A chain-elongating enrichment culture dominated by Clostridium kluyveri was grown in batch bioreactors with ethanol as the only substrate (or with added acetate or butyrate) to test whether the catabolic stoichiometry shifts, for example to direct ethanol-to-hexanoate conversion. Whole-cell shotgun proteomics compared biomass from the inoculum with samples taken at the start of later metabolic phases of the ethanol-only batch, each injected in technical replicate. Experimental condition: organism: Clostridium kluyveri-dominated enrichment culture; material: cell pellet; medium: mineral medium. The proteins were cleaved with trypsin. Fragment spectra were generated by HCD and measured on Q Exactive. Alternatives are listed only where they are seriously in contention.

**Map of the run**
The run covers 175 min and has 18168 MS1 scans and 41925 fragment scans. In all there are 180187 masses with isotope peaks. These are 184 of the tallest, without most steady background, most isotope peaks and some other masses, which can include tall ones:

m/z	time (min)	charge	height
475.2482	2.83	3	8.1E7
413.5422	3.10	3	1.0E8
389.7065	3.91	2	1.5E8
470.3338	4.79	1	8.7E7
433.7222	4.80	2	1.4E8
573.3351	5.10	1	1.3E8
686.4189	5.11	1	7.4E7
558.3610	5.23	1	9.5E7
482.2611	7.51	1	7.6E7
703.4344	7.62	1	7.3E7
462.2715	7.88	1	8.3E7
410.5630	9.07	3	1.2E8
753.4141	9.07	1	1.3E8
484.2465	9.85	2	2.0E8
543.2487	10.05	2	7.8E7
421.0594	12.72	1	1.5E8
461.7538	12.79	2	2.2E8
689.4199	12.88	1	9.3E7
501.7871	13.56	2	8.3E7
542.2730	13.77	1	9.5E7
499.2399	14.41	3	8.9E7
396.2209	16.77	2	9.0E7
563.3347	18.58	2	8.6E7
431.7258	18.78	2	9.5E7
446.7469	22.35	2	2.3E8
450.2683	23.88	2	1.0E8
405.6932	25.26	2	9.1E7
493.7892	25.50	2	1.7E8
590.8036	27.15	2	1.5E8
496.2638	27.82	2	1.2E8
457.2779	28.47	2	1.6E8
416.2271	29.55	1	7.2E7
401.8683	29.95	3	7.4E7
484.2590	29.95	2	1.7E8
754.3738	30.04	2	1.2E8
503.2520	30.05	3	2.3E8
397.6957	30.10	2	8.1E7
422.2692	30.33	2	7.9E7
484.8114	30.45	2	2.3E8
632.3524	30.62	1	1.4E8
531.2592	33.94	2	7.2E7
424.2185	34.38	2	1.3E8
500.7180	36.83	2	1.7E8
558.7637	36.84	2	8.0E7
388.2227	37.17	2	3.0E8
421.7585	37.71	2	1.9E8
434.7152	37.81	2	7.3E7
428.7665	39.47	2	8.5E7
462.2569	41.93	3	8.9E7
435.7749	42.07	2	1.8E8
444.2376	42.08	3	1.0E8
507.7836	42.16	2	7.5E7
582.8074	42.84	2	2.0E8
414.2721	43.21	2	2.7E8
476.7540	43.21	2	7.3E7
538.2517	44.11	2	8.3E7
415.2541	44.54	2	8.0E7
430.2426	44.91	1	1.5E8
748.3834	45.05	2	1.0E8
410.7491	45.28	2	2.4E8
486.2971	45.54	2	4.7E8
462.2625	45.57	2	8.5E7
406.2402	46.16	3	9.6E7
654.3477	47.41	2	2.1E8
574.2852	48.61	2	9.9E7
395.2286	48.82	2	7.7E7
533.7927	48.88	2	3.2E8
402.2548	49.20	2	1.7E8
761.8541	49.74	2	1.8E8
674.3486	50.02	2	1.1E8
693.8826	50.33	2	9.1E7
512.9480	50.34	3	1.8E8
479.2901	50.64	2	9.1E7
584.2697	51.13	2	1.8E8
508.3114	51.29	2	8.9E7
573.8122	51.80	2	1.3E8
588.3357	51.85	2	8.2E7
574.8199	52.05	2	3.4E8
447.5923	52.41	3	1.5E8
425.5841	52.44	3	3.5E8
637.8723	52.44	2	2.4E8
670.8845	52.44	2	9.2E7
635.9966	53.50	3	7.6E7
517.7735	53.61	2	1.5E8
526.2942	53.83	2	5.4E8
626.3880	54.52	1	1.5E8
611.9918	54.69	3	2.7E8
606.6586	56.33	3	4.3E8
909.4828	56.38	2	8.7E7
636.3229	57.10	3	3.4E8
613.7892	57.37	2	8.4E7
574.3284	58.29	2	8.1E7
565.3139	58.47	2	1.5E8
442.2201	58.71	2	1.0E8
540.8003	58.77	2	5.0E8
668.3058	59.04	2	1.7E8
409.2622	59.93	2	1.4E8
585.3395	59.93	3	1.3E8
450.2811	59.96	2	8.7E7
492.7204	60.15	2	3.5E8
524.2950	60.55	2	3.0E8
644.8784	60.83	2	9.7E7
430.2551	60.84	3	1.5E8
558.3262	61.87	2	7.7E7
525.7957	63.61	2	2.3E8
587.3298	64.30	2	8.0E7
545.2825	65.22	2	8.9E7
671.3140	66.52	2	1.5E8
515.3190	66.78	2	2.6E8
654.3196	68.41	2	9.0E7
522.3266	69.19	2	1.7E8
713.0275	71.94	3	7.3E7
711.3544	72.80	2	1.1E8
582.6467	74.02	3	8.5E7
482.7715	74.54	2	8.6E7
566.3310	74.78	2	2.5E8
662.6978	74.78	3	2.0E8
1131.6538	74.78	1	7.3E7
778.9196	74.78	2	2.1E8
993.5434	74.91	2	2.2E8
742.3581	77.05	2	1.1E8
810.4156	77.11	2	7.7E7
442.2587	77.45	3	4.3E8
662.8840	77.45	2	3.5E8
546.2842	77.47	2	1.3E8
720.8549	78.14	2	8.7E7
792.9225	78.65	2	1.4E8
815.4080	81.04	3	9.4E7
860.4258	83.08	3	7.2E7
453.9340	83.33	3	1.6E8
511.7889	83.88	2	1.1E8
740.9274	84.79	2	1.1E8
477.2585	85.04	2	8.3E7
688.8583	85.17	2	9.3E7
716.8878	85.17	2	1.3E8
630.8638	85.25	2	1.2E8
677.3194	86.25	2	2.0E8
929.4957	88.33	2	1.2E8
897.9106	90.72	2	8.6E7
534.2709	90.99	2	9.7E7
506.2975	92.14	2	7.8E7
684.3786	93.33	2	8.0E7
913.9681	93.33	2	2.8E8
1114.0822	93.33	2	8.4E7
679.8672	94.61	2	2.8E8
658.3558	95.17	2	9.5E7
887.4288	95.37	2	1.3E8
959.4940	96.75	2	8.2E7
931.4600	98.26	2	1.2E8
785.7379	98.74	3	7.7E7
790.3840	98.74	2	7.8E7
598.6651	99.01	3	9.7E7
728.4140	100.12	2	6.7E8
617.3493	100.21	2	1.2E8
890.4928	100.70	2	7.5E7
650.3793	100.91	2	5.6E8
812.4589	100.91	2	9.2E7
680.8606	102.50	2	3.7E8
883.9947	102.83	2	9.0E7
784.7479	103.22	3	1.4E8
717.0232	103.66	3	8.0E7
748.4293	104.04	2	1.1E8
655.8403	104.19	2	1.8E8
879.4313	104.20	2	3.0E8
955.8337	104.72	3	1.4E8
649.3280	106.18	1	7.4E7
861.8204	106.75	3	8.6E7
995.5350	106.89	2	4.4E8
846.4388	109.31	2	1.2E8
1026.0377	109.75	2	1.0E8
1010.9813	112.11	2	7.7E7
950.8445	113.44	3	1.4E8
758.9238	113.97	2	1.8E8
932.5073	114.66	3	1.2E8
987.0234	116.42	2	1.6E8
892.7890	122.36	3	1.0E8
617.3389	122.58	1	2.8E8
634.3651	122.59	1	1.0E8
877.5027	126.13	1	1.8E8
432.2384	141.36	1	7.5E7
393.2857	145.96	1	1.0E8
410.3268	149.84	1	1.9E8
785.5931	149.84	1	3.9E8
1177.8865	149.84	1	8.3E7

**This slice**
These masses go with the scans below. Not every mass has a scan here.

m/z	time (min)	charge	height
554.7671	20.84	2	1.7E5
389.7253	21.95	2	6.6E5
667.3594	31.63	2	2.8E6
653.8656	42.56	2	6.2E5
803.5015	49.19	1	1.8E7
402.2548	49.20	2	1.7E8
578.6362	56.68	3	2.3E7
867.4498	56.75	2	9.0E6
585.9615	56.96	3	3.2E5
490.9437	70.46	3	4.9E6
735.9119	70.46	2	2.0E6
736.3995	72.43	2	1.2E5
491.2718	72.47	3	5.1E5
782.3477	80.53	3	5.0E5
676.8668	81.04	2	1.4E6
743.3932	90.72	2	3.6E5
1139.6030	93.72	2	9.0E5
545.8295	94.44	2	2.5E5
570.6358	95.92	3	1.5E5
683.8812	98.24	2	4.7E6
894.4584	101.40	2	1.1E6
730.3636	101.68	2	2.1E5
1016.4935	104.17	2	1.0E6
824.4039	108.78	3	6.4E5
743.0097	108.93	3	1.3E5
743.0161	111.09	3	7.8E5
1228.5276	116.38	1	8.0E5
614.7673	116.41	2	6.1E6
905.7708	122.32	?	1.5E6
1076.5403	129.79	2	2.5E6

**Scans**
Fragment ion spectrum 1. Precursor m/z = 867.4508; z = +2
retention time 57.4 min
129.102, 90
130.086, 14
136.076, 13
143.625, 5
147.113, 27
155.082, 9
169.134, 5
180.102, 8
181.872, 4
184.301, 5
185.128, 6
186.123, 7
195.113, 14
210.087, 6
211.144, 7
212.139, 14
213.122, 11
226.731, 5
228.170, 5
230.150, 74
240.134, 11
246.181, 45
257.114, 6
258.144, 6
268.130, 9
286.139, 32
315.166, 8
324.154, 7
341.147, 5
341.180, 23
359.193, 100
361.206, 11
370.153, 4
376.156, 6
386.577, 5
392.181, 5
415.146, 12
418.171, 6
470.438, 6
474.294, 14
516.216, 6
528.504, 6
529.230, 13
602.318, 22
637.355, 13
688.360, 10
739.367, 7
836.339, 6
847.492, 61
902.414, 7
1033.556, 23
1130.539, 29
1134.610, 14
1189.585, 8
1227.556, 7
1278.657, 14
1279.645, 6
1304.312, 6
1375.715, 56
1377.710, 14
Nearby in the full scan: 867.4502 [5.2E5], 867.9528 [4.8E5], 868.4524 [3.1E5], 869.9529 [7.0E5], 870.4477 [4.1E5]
Peptide: TKEPGSTGEPLYLDVK (prob. 99%)
Assigned peaks:
b3 359.19
y1-H2O 129.10
b2 230.15
y7 847.49
y13 1375.72
y2 246.18
y1 147.11
b3-H2O 341.18
y9 1033.56
y11-H2O^2+ 602.32
b2-H2O 212.14
y10 1134.61
y1-NH3 130.09
y12 1278.66
y4 474.29
y5 637.36
imm. Y 136.08
b2-NH3 213.12
y3 361.21
KE-H2O internal 240.13
y13^2+ 688.36
PG internal 155.08
PL internal 211.14
KE internal 258.14
YLD internal 392.18
y2-H2O 228.17

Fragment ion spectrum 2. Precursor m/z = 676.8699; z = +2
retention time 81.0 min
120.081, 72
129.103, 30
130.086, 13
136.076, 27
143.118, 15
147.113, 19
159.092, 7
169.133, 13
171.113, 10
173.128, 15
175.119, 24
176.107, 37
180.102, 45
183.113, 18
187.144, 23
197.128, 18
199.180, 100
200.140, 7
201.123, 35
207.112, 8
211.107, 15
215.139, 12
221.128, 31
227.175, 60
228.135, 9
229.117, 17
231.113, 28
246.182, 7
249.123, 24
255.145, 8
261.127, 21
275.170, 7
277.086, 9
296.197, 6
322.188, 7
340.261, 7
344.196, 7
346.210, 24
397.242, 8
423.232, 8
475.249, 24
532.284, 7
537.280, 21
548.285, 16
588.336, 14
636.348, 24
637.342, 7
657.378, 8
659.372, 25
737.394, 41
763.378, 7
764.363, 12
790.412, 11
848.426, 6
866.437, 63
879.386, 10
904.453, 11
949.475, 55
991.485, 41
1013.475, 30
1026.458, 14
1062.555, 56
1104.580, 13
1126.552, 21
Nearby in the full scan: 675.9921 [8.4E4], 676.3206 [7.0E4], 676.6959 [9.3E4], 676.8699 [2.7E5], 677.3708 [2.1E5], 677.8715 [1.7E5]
Peptide: LIIM[+15.9949]ETVNTFR (prob. 90%)
Assigned peaks:
a2 199.18
imm. F 120.08
y7 866.44
b2 227.18
y9-CH4SO 1062.56
y8-CH4SO 949.48
y6 737.39
y8 1013.48
y1 175.12
y5 636.35
y9 1126.55
y4 537.28
y3 423.23
y2 322.19
b3 340.26
y7-H2O 848.43

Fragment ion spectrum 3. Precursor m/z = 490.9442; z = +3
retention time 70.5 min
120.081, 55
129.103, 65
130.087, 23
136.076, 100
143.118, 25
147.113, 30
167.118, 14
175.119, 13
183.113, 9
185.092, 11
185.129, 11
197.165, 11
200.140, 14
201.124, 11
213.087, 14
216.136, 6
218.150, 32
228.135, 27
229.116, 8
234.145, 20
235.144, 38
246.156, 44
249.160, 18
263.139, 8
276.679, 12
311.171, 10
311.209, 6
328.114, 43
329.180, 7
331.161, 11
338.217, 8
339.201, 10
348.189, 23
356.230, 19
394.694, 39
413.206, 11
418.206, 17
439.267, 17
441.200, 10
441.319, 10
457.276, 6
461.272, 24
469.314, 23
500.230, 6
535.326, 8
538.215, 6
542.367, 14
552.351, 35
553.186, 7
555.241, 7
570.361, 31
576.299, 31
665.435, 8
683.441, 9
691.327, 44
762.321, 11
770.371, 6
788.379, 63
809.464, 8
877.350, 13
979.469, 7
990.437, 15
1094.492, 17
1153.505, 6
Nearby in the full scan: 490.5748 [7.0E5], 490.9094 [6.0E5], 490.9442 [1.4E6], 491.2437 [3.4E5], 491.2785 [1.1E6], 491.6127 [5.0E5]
Peptide: KLNITIPDDLNSK (prob. 99%)
Assigned peaks:
y1-H2O 129.10
y7 788.38
y6 691.33
PDD internal 328.11
y7^2+ 394.69
b5-H2O 552.35
b5 570.36
y5 576.30
y1 147.11
y4 461.27
y1-NH3 130.09
b4 469.31
y3 348.19
y2 234.15
b3 356.23
a5 542.37
b5-H2O^2+ 276.68
y3-NH3 331.16
IPDD internal 441.20
NIT-H2O internal 311.17
a4 441.32
b3-NH3 339.20
b6 683.44
b6-H2O 665.44
b3-H2O 338.22
PDDLN internal 555.24
NIT internal 329.18
y7-H2O 770.37
y2-H2O 216.14

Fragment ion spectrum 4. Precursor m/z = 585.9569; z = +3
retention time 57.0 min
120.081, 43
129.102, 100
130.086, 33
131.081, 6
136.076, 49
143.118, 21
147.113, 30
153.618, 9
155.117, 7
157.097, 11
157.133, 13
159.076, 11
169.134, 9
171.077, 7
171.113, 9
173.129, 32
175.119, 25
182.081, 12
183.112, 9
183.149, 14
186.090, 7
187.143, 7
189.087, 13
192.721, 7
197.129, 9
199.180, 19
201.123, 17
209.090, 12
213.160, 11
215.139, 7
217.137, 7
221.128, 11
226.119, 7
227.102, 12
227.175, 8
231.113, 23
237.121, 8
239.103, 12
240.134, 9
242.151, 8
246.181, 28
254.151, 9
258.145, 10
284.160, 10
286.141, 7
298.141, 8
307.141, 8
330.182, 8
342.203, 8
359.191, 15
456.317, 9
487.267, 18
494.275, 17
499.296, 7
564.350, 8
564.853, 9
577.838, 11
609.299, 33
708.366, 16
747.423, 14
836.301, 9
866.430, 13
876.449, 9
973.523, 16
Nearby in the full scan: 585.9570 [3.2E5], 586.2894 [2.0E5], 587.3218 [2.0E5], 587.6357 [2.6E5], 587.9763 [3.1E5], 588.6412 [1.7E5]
Peptide: KANMVNMTSAVN[+0.9840]GYVR (prob. 85%)
Assigned peaks:
imm. Y 136.08
y5 609.30
y1 175.12
y4 494.28
y6 708.37
y8 866.43
b2-NH3 183.11

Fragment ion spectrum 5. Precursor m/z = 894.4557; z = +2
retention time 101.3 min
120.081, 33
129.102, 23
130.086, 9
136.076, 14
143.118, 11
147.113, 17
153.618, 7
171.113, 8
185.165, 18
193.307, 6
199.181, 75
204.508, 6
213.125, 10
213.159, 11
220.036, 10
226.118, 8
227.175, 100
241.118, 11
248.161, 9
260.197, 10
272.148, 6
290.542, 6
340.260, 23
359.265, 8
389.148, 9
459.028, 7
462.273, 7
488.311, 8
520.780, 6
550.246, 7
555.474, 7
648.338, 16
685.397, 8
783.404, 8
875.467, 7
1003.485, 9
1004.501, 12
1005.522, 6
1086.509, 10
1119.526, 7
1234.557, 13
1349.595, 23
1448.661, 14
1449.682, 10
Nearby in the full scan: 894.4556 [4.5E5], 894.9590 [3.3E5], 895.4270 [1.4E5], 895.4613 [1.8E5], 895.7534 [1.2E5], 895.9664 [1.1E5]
Peptide: ILIVDDDENIC[+57.0215]EVIK (prob. 99%)
Assigned peaks:
b2 227.18
a2 199.18
b3 340.26
y1-H2O 129.10
y11 1349.60
IV-CO internal 185.17
y1 147.11
y5 648.34
y12 1448.66
y10 1234.56
y8 1004.50
IV internal 213.16
y2 260.20
C[+57.0215]EV internal 389.15
y1-NH3 130.09
y3 359.27
y4 488.31
y7 875.47
y9 1119.53

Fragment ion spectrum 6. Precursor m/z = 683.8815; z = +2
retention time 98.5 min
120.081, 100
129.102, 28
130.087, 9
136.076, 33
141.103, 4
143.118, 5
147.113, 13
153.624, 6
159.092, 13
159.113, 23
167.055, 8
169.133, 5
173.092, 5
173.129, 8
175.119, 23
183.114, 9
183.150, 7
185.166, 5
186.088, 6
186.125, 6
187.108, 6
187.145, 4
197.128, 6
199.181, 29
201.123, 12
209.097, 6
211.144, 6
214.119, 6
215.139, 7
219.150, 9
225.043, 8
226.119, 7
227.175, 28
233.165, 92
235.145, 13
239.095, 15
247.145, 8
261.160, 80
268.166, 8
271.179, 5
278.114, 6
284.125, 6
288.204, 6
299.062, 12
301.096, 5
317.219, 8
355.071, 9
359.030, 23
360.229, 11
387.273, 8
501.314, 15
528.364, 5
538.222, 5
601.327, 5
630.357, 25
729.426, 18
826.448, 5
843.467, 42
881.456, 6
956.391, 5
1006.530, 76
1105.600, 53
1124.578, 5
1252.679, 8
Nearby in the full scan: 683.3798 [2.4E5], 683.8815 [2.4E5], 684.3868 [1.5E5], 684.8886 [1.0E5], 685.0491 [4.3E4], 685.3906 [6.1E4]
Peptide: IFVYNVENVIR selected as M+1 (prob. 99%)
Assigned peaks:
imm. F 120.08
a2 233.17
b2 261.16
y8 1006.53
y9 1105.60
y7 843.47
imm. Y 136.08
y5 630.36
y1 175.12
y6 729.43
y4 501.31
b3 360.23
FV-CO internal 219.15
y10 1252.68
FV internal 247.15
y3 387.27
y2 288.20
NV internal 214.12
NV-CO internal 186.13
YN internal 278.11
y7-NH3 826.45
y2-NH3 271.18

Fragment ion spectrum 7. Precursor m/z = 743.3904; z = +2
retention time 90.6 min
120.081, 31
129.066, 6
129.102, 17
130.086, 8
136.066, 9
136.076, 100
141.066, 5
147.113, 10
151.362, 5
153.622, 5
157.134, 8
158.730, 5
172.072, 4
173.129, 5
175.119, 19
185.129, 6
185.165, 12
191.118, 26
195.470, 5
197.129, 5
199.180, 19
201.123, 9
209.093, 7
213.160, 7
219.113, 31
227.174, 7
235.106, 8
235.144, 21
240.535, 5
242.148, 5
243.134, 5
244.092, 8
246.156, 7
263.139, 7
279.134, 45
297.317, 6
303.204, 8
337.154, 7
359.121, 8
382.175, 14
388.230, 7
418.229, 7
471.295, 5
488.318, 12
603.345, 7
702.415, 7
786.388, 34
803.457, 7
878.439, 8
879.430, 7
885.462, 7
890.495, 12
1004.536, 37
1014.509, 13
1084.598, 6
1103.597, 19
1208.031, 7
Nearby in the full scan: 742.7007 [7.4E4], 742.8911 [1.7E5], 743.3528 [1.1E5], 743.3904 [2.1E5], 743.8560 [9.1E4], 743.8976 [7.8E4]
Peptide: AFYVNSTVDTLVR selected as M+1 (prob. 99%)
Assigned peaks:
imm. Y 136.08
y9 1004.54
imm. F 120.08
b2 219.11
a2 191.12
YV-CO internal 235.14
y10 1103.60
y1 175.12
b3 382.18
LV-CO internal 185.17
y8 890.50
y4 488.32
TV internal 201.12
y5 603.35
y6 702.42
LV internal 213.16
y7 803.46
YV internal 263.14
TV-CO internal 173.13
y4-NH3 471.30

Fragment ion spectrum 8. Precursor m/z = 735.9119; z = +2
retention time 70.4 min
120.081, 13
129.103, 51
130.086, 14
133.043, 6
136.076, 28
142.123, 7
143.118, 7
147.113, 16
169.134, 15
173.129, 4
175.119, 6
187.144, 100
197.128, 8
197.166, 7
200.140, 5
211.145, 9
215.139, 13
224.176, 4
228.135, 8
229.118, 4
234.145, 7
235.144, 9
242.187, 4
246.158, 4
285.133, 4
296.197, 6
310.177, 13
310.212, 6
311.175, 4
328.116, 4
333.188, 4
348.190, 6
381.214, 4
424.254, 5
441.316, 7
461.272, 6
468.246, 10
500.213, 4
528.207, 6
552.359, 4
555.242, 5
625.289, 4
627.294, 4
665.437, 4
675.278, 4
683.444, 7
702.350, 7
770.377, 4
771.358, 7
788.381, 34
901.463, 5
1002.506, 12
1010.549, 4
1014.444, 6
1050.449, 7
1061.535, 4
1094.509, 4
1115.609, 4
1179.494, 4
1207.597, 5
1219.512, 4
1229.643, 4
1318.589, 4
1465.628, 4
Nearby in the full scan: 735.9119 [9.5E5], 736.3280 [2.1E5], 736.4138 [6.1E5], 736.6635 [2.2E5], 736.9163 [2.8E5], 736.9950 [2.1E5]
Same neutral mass as scan 3, at another charge and at about the same time. Recurring here: that scan's b6, y1, y2, y3, y4 and y7.
Peptide: KLNITIPDDLNSK (prob. 99%)
Assigned peaks:
y1-H2O 129.10
y7 788.38
y1 147.11
y1-NH3 130.09
y9 1002.51
b6 683.44
y7-NH3 771.36
y2 234.15
y4 461.27
y3 348.19
PDDLN internal 555.24
y8 901.46
PDD internal 328.12
b2-H2O 224.18
y7-H2O 770.38
y11 1229.64
b2 242.19
b6-H2O 665.44
y10 1115.61
b9 1010.55
b5-H2O 552.36

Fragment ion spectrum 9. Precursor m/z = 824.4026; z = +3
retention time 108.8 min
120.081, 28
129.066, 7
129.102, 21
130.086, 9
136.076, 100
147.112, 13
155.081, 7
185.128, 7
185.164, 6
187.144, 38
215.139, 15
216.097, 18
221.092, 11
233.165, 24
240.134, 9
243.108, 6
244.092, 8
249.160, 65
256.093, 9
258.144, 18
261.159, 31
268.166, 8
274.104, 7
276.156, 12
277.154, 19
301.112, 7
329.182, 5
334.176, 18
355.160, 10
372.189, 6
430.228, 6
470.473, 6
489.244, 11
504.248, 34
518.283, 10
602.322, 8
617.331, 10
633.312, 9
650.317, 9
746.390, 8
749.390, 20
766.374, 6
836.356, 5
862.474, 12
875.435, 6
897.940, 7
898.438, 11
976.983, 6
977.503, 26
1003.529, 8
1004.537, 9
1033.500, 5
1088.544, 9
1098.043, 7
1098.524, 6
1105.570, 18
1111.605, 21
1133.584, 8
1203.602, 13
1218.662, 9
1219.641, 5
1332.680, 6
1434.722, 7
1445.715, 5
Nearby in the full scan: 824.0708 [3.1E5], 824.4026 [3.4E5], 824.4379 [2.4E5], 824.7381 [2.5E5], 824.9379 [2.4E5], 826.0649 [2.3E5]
Peptide: IYGADGVTFTNQAEKEIDELEK selected as M+1 (prob. 99%)
Assigned peaks:
imm. Y 136.08
a2 249.16
imm. F 120.08
y1-H2O 129.10
b2 277.15
b3 334.18
TN internal 216.10
y2-H2O 258.14
y1 147.11
y10 1203.60
y2 276.16
y15^2+ iso1 898.44
YG internal 221.09
y4 518.28
y5 633.31
y8 iso1 1004.54
y1-NH3 130.09
y8 1003.53
GAD internal 244.09
y6 746.39
y15^2+ 897.94
GA internal 129.07
GADG internal 301.11
b20^2+ 1098.04
NQ internal 243.11
y7 875.44
y18^2+ 1033.50
y12 1445.72
AEK internal 329.18

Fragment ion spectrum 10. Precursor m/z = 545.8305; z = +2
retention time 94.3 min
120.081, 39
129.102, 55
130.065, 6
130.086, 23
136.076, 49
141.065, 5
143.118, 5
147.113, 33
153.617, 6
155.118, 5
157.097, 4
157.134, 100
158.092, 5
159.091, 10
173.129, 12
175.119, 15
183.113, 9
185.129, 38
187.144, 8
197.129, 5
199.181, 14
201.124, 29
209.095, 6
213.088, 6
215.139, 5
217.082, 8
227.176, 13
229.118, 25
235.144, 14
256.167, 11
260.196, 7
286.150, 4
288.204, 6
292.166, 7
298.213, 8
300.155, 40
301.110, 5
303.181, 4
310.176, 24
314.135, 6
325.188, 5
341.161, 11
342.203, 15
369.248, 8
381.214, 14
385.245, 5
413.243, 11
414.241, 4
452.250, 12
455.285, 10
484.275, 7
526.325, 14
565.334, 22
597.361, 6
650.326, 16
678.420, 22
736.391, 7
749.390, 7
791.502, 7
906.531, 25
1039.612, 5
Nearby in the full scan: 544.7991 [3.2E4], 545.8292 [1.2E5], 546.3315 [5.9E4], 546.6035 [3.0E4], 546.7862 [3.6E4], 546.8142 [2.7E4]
Peptide: ALDIILAAYK (prob. 99%)
Assigned peaks:
a2 157.13
y1-H2O 129.10
imm. Y 136.08
b3 300.16
b2 185.13
y1 147.11
LD-CO internal 201.12
LD internal 229.12
y8 906.53
y2 310.18
y1-NH3 130.09
y6 678.42
y5 565.33
LDI internal 342.20
b5 526.33
II-CO internal 199.18
y3 381.21
II internal 227.18
y4 452.25
LAA internal 256.17
b4 413.24
LDII internal 455.29
ILAA internal 369.25
ILA internal 298.21
y7 791.50
y2-H2O 292.17
a4 385.25

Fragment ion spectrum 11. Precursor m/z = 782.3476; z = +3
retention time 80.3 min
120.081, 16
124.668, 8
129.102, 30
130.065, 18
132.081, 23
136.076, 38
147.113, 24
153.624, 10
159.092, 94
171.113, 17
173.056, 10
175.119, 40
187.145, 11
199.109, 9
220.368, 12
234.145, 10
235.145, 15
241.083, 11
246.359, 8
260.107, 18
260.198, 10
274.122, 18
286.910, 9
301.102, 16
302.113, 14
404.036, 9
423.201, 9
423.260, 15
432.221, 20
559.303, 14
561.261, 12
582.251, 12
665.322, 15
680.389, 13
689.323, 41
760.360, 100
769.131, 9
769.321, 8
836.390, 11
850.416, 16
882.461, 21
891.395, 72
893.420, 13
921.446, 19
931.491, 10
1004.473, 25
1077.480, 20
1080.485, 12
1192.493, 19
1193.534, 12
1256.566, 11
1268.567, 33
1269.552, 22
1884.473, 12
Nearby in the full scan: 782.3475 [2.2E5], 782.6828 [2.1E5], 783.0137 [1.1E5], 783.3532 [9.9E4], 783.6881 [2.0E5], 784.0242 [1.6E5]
Peptide: IGEVHEGQATMDWMAQEQER (prob. 99%)
Assigned peaks:
y6 760.36
imm. W 159.09
y7 891.40
y5 689.32
y1 175.12
b12 1268.57
b10-H2O 1004.47
y3 432.22
y8 1077.48
y9 1192.49
b9 921.45
b2 171.11
b8 850.42
b6 665.32
DW internal 302.11
y4 561.26
GEVH internal 423.20

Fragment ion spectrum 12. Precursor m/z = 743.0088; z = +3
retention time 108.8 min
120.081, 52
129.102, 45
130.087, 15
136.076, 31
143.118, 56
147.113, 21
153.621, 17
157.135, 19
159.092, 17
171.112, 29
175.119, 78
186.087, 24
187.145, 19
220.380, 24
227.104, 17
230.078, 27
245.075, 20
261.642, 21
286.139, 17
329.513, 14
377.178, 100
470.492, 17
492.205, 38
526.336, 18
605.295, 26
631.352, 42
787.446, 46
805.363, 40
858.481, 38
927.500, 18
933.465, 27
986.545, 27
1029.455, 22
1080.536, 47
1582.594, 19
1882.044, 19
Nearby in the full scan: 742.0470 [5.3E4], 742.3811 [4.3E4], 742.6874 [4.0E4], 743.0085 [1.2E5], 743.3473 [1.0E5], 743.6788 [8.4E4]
Peptide: VANDNEFEEVFKEALN[+0.9840]SDR (prob. 90%)
Assigned peaks:
y3 377.18
y1 175.12
a2 143.12
imm. F 120.08
y9 1080.54
y7 805.36
y4 492.21
b2 171.11
ND internal 230.08
y8 933.47
y5 605.30
AN internal 186.09

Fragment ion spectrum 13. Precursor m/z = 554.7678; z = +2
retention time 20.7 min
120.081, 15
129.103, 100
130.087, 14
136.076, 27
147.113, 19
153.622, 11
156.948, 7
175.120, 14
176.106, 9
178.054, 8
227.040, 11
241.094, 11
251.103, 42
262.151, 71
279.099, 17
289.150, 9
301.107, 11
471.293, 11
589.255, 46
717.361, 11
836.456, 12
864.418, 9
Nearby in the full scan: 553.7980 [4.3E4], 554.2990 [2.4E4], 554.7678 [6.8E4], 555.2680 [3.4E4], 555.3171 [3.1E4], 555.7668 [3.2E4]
Peptide: DYLKPDDSR (prob. 90%)
Assigned peaks:
y2 262.15
y5 589.26
a2 251.10
imm. Y 136.08
b2 279.10
y1 175.12
y6 717.36

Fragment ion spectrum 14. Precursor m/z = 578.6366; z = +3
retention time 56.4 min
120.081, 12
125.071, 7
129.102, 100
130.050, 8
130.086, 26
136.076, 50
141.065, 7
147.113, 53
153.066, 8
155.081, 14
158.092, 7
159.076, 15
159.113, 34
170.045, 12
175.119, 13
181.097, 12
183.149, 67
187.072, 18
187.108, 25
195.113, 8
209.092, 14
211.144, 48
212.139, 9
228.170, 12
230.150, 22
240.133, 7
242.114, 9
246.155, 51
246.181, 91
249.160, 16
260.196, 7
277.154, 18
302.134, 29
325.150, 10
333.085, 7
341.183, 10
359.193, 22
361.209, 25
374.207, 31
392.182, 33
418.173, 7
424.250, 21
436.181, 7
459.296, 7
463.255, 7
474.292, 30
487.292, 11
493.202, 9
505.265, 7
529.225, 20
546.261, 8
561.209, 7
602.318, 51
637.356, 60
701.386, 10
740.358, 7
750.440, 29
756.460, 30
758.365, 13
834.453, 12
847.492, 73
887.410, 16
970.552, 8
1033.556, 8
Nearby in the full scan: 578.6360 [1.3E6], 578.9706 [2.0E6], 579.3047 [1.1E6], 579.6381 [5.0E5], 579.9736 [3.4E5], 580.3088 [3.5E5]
The same neutral mass as scan 1, at another charge. Recurring here: scan 1's b3, y1, y2, y3, y4, y5, y7 and y9.
Peptide: TKEPGSTGEPLYLDVK (prob. 99%)
Assigned peaks:
y1-H2O 129.10
y2 246.18
y7 847.49
PL-CO internal 183.15
y5 637.36
y1 147.11
y11-H2O^2+ 602.32
imm. Y 136.08
PL internal 211.14
YLD internal 392.18
PLY internal 374.21
y4 474.29
y6 750.44
y1-NH3 130.09
y3 361.21
b3 359.19
b2 230.15
y7^2+ 424.25
PGSTGE internal 529.23
GE internal 187.07
LY internal 277.15
LY-CO internal 249.16
b9 887.41
TG internal 159.08
PG internal 155.08
b8 758.37
y2-H2O 228.17
PLYL internal 487.29
b3-H2O 341.18
PLYLDV internal 701.39
b2-H2O 212.14
PGS internal 242.11
y9 1033.56
b8-H2O 740.36
LYLD internal 505.27
TG-H2O internal 141.07

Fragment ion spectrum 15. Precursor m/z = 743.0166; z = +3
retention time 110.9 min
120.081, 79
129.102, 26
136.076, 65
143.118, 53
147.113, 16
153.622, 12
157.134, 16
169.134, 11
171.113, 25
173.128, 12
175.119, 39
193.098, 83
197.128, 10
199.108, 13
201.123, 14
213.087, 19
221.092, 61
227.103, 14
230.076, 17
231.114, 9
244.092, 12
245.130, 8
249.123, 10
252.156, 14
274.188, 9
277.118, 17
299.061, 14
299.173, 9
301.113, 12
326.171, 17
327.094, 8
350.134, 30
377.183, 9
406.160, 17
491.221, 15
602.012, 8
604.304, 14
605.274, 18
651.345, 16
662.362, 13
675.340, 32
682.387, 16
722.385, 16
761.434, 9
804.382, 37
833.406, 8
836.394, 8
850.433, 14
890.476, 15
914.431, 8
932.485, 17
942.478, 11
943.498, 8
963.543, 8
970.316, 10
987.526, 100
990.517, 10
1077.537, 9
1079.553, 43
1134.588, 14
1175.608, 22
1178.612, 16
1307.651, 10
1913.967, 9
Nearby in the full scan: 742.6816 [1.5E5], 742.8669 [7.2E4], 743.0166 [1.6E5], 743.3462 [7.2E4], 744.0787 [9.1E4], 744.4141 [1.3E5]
Peptide: VANDNEFEEVFKEALNSDR selected as M+1 (prob. 95%)
Assigned peaks:
imm. F 120.08
a2 143.12
y9 1079.55
y1 175.12
y7 804.38
y6 675.34
b2 171.11
EFE internal 406.16
y8 932.49
y10 1178.61
y4 491.22
y5 604.30
AND internal 301.11
y11 1307.65
ALN internal 299.17
y3 377.18

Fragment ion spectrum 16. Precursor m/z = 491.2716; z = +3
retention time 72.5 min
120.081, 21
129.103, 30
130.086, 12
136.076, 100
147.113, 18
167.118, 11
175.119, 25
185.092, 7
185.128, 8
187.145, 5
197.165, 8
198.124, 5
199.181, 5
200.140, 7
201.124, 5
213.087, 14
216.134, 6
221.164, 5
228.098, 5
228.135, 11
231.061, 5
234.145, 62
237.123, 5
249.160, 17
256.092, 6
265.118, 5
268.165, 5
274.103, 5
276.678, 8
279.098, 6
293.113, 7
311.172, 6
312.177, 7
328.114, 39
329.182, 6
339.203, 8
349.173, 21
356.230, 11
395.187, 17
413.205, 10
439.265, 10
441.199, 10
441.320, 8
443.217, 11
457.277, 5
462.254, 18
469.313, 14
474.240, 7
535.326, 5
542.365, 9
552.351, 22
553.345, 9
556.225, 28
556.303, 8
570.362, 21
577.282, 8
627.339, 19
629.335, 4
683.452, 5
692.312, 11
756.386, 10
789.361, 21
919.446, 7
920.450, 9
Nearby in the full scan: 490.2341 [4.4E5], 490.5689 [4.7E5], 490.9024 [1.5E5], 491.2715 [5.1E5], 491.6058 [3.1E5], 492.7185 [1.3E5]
Relative to scan 3, this peptide measures about 0.98 Da heavier. The peaks in common include that scan's b3, b4, b5, b6, y1 and y2. Moved by the same mass: scan 3's y3 to 349.17, y4 to 462.25, y5 to 577.28, y6 to 692.31, y7 to 789.36.
Peptide: KLNITIPDDLN[+0.9840]SK (prob. 99%)
Assigned peaks:
y2 234.15
PDD internal 328.11
y1-H2O 129.10
PDDLN[+0.9840] internal 556.23
b5-H2O 552.35
b5 570.36
y3 349.17
y7 789.36
y1 147.11
y4 462.25
y7^2+ 395.19
b4 469.31
y1-NH3 130.09
y6 692.31
y8-NH3^2+ 443.22
b3 356.23
b8-H2O^2+ 439.27
IPDD internal 441.20
a5 542.37
b5-H2O^2+ 276.68
y5 577.28
a4 441.32
b3-NH3 339.20
y2-H2O 216.13
NIT internal 329.18
NIT-H2O internal 311.17
b6 683.45

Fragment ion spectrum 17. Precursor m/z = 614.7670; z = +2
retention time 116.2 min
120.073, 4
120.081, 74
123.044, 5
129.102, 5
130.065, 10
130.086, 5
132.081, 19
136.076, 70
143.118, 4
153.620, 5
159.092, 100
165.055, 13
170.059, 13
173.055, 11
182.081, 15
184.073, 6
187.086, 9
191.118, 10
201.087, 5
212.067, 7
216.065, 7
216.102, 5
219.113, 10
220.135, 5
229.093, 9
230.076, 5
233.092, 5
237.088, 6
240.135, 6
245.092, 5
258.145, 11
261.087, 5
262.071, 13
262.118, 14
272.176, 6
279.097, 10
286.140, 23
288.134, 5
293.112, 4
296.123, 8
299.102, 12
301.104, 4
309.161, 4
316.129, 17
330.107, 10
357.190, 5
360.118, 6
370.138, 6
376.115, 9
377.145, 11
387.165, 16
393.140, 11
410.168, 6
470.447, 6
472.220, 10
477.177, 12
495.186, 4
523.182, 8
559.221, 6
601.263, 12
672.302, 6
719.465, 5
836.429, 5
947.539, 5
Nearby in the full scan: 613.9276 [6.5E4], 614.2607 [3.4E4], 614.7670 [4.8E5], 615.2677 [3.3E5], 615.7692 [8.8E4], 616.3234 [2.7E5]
Peptide: DGLWEAFNNY (prob. 99%)
Assigned peaks:
imm. W 159.09
imm. F 120.08
imm. Y 136.08
b3 286.14
WE internal 316.13
WEA internal 387.17
y1 182.08
FN internal 262.12
b5 601.26
y3-NH3 393.14
b2 173.06
a3 258.15
b4 472.22
y2-NH3 279.10
AF-CO internal 191.12
AF internal 219.11
NN internal 229.09
y2 296.12
b6 672.30
y3 410.17
WE-CO internal 288.13
GLW internal 357.19
EA internal 201.09

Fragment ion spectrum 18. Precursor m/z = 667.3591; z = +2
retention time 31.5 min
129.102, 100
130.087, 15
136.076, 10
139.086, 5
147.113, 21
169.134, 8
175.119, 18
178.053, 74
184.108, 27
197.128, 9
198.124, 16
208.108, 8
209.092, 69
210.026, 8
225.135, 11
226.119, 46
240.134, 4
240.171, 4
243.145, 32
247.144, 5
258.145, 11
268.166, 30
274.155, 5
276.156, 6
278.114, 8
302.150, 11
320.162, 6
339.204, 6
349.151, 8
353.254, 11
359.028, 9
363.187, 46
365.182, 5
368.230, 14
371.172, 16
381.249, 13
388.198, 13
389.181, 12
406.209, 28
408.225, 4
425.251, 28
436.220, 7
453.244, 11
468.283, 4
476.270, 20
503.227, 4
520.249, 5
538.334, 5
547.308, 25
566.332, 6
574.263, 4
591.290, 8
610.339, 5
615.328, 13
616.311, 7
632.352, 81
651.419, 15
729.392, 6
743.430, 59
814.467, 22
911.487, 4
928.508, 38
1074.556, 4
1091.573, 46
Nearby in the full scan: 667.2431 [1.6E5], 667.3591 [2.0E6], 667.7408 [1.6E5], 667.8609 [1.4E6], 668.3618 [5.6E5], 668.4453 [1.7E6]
Peptide: NKYNAPVAISEK (prob. 99%)
Assigned peaks:
y1-H2O 129.10
y7 743.43
y3 363.19
b2-NH3 226.12
y10 1091.57
y9 928.51
b2 243.15
APV internal 268.17
b3 406.21
y5 547.31
y8 814.47
y1 147.11
y4 476.27
y1-NH3 130.09
b3-H2O 388.20
PVAI internal 381.25
b3-NH3 389.18
y2-H2O 258.15
b2-H2O 225.14
imm. Y 136.08
PV internal 197.13
b5 591.29
YN internal 278.11
YNA internal 349.15
PV-CO internal 169.13
APVA internal 339.20
y2 276.16
y11^2+ 610.34
b4 520.25
b5-NH3 574.26
y9-NH3 911.49
PVAIS internal 468.28
y10-NH3 1074.56
b4-NH3 503.23

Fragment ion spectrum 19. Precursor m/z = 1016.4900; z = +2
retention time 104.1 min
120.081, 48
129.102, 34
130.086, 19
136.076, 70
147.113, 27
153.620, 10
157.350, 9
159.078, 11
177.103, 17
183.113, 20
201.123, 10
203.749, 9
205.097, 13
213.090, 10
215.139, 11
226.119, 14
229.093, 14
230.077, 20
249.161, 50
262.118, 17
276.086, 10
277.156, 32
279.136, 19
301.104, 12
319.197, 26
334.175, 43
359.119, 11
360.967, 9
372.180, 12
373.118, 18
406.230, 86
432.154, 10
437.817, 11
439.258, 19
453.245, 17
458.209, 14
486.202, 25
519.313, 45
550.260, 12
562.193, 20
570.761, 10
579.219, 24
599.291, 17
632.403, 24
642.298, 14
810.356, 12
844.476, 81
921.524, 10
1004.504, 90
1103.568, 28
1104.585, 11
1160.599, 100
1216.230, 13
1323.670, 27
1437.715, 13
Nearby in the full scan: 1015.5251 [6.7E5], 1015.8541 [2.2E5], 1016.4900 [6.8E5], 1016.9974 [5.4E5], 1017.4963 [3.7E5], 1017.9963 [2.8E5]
Peptide: IYGFNNYGVC[+57.0215]PDIISTAK (prob. 90%)
Assigned peaks:
y11 1160.60
y9 1004.50
y4 406.23
y8 844.48
imm. Y 136.08
a2 249.16
imm. F 120.08
y5 519.31
b3 334.18
y1-H2O 129.10
b2 277.16
y10 1103.57
y12 1323.67
y1 147.11
y3 319.20
C[+57.0215]PDI internal 486.20
y6 632.40
y1-NH3 130.09
PDII internal 439.26
C[+57.0215]PD internal 373.12
FN internal 262.12
GF-CO internal 177.10
NN internal 229.09
y13 1437.72
GF internal 205.10
y2-NH3 201.12

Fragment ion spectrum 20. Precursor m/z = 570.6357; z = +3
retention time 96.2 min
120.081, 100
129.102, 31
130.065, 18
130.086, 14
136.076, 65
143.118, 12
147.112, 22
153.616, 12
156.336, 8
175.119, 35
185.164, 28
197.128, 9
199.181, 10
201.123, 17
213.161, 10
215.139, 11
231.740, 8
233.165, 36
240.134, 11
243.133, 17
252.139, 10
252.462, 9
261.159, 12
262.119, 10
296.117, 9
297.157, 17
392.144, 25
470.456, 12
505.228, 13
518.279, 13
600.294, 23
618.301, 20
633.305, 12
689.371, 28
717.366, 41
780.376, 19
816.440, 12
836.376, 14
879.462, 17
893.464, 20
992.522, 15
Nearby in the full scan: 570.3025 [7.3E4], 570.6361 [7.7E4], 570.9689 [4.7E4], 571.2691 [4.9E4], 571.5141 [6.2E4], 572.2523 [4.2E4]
Peptide: RNPYSVVLFDEIEK selected as M+1 (prob. 99%)
Assigned peaks:
imm. F 120.08
imm. Y 136.08
b6 717.37
LF-CO internal 233.17
y1-H2O 129.10
a6 689.37
VL-CO internal 185.16
FDE internal 392.14
b5-H2O 600.29
y1 147.11
b5 618.30
y7 893.46
y6 780.38
EI internal 243.13
y8 992.52
y1-NH3 130.09
y4 518.28
LFDE internal 505.23
b7 816.44
LF internal 261.16
y5 633.31
EI-CO internal 215.14
VL internal 213.16

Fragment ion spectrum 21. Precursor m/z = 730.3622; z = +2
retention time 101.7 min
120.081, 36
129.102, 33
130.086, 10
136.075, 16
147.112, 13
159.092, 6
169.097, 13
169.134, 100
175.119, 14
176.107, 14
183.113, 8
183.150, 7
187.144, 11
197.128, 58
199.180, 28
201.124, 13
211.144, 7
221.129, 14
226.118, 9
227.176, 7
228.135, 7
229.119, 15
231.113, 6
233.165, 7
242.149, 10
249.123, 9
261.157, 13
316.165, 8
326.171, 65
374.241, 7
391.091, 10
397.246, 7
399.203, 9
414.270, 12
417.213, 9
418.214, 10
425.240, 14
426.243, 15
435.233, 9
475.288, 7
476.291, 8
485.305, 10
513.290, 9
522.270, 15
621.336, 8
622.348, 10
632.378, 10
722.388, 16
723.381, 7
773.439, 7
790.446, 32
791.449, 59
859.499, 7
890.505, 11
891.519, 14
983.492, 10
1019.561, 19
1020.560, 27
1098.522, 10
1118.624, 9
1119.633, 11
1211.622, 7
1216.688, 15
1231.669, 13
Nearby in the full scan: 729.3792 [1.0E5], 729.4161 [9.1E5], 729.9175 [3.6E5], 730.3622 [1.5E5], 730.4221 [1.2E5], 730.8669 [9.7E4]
Peptide: FTLDNFTVSPYR (prob. 99%)
Assigned peaks:
imm. F 120.08
y6 722.39
imm. Y 136.08
y4 522.27
a2 221.13
y1 175.12
y3-NH3 418.21
y9 1098.52
y8 983.49
b2 249.12
y3 435.23
y5 621.34
y10 1211.62
b2-H2O 231.11

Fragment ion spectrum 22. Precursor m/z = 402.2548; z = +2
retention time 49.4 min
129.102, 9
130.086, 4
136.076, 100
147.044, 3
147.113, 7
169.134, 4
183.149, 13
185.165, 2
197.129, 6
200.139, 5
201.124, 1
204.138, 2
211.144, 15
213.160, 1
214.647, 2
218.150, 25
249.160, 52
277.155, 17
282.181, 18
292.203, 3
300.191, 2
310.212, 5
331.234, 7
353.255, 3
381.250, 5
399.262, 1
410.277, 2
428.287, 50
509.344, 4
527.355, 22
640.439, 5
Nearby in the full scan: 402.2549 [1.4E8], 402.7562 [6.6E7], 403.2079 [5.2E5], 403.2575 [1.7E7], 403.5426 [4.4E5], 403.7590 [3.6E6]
Peptide: YLVPLAK (prob. 99%)
Assigned peaks:
imm. Y 136.08
a2 249.16
y4 428.29
y2 218.15
y5 527.36
PLA internal 282.18
b2 277.16
PL internal 211.14
PL-CO internal 183.15
y1-H2O 129.10
y1 147.11
y3 331.23
VP internal 197.13
VPLA internal 381.25
y2-H2O 200.14
y6 640.44
LVP internal 310.21
y1-NH3 130.09
VP-CO internal 169.13
y4-H2O 410.28
LV-CO internal 185.17
y4^2+ 214.65
LV internal 213.16
y2-NH3 201.12

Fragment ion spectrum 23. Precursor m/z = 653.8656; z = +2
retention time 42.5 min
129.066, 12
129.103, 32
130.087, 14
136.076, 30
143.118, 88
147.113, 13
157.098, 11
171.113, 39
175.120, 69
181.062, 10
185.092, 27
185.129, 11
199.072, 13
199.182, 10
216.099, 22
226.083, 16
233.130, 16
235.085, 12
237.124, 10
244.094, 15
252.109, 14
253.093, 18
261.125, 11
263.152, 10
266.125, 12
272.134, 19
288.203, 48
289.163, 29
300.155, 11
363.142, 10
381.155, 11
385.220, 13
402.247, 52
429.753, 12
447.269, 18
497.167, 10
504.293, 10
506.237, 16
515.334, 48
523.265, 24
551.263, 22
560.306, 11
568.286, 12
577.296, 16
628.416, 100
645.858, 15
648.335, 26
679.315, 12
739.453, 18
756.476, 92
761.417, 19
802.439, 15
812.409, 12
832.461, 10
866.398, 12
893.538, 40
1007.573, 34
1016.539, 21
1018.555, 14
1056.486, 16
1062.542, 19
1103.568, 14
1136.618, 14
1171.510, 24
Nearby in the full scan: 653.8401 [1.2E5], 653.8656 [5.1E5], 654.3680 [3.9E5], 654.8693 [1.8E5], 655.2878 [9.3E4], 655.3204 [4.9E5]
Peptide: GLENHQLIINR (prob. 99%)
Assigned peaks:
y5 628.42
y6 756.48
a2 143.12
y1 175.12
y3 402.25
y4 515.33
y7 893.54
b2 171.11
y8 1007.57
y2 289.16
a5 523.27
b5 551.26
EN-CO internal 216.10
y2-NH3 272.13
y6-NH3 739.45
y7^2+ 447.27
EN-H2O internal 226.08
EN internal 244.09
b9 1018.56
NH internal 252.11
y9 1136.62
y3-NH3 385.22
b6 679.32
HQ internal 266.13
y9-NH3^2+ 560.31
ENH internal 381.16
b3 300.16
ENH-H2O internal 363.14
y8^2+ 504.29

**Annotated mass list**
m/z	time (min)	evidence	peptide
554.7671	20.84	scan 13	DYLKPDDSR
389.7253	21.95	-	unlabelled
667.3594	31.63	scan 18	NKYNAPVAISEK
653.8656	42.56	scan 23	GLENHQLIINR
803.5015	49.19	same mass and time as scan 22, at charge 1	YLVPLAK
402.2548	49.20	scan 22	YLVPLAK
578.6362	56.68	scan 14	TKEPGSTGEPLYLDVK
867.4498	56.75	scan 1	TKEPGSTGEPLYLDVK
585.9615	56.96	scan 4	KANMVNMTSAVN[+0.9840]GYVR
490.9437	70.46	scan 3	KLNITIPDDLNSK
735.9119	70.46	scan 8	KLNITIPDDLNSK
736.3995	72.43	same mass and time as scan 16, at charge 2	KLNITIPDDLN[+0.9840]SK
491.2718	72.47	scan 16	KLNITIPDDLN[+0.9840]SK
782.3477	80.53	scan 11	IGEVHEGQATMDWMAQEQER
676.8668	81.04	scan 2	LIIM[+15.9949]ETVNTFR
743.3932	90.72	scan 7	AFYVNSTVDTLVR selected as M+1
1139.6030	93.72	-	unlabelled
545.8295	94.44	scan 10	ALDIILAAYK
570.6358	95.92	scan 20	RNPYSVVLFDEIEK selected as M+1
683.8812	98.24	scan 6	IFVYNVENVIR selected as M+1
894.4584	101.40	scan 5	ILIVDDDENIC[+57.0215]EVIK
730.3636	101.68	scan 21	FTLDNFTVSPYR
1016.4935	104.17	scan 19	IYGFNNYGVC[+57.0215]PDIISTAK
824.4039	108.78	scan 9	IYGADGVTFTNQAEKEIDELEK selected as M+1
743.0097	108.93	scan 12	VANDNEFEEVFKEALN[+0.9840]SDR
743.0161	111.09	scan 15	VANDNEFEEVFKEALNSDR selected as M+1
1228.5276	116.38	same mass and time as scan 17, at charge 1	DGLWEAFNNY
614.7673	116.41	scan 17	DGLWEAFNNY
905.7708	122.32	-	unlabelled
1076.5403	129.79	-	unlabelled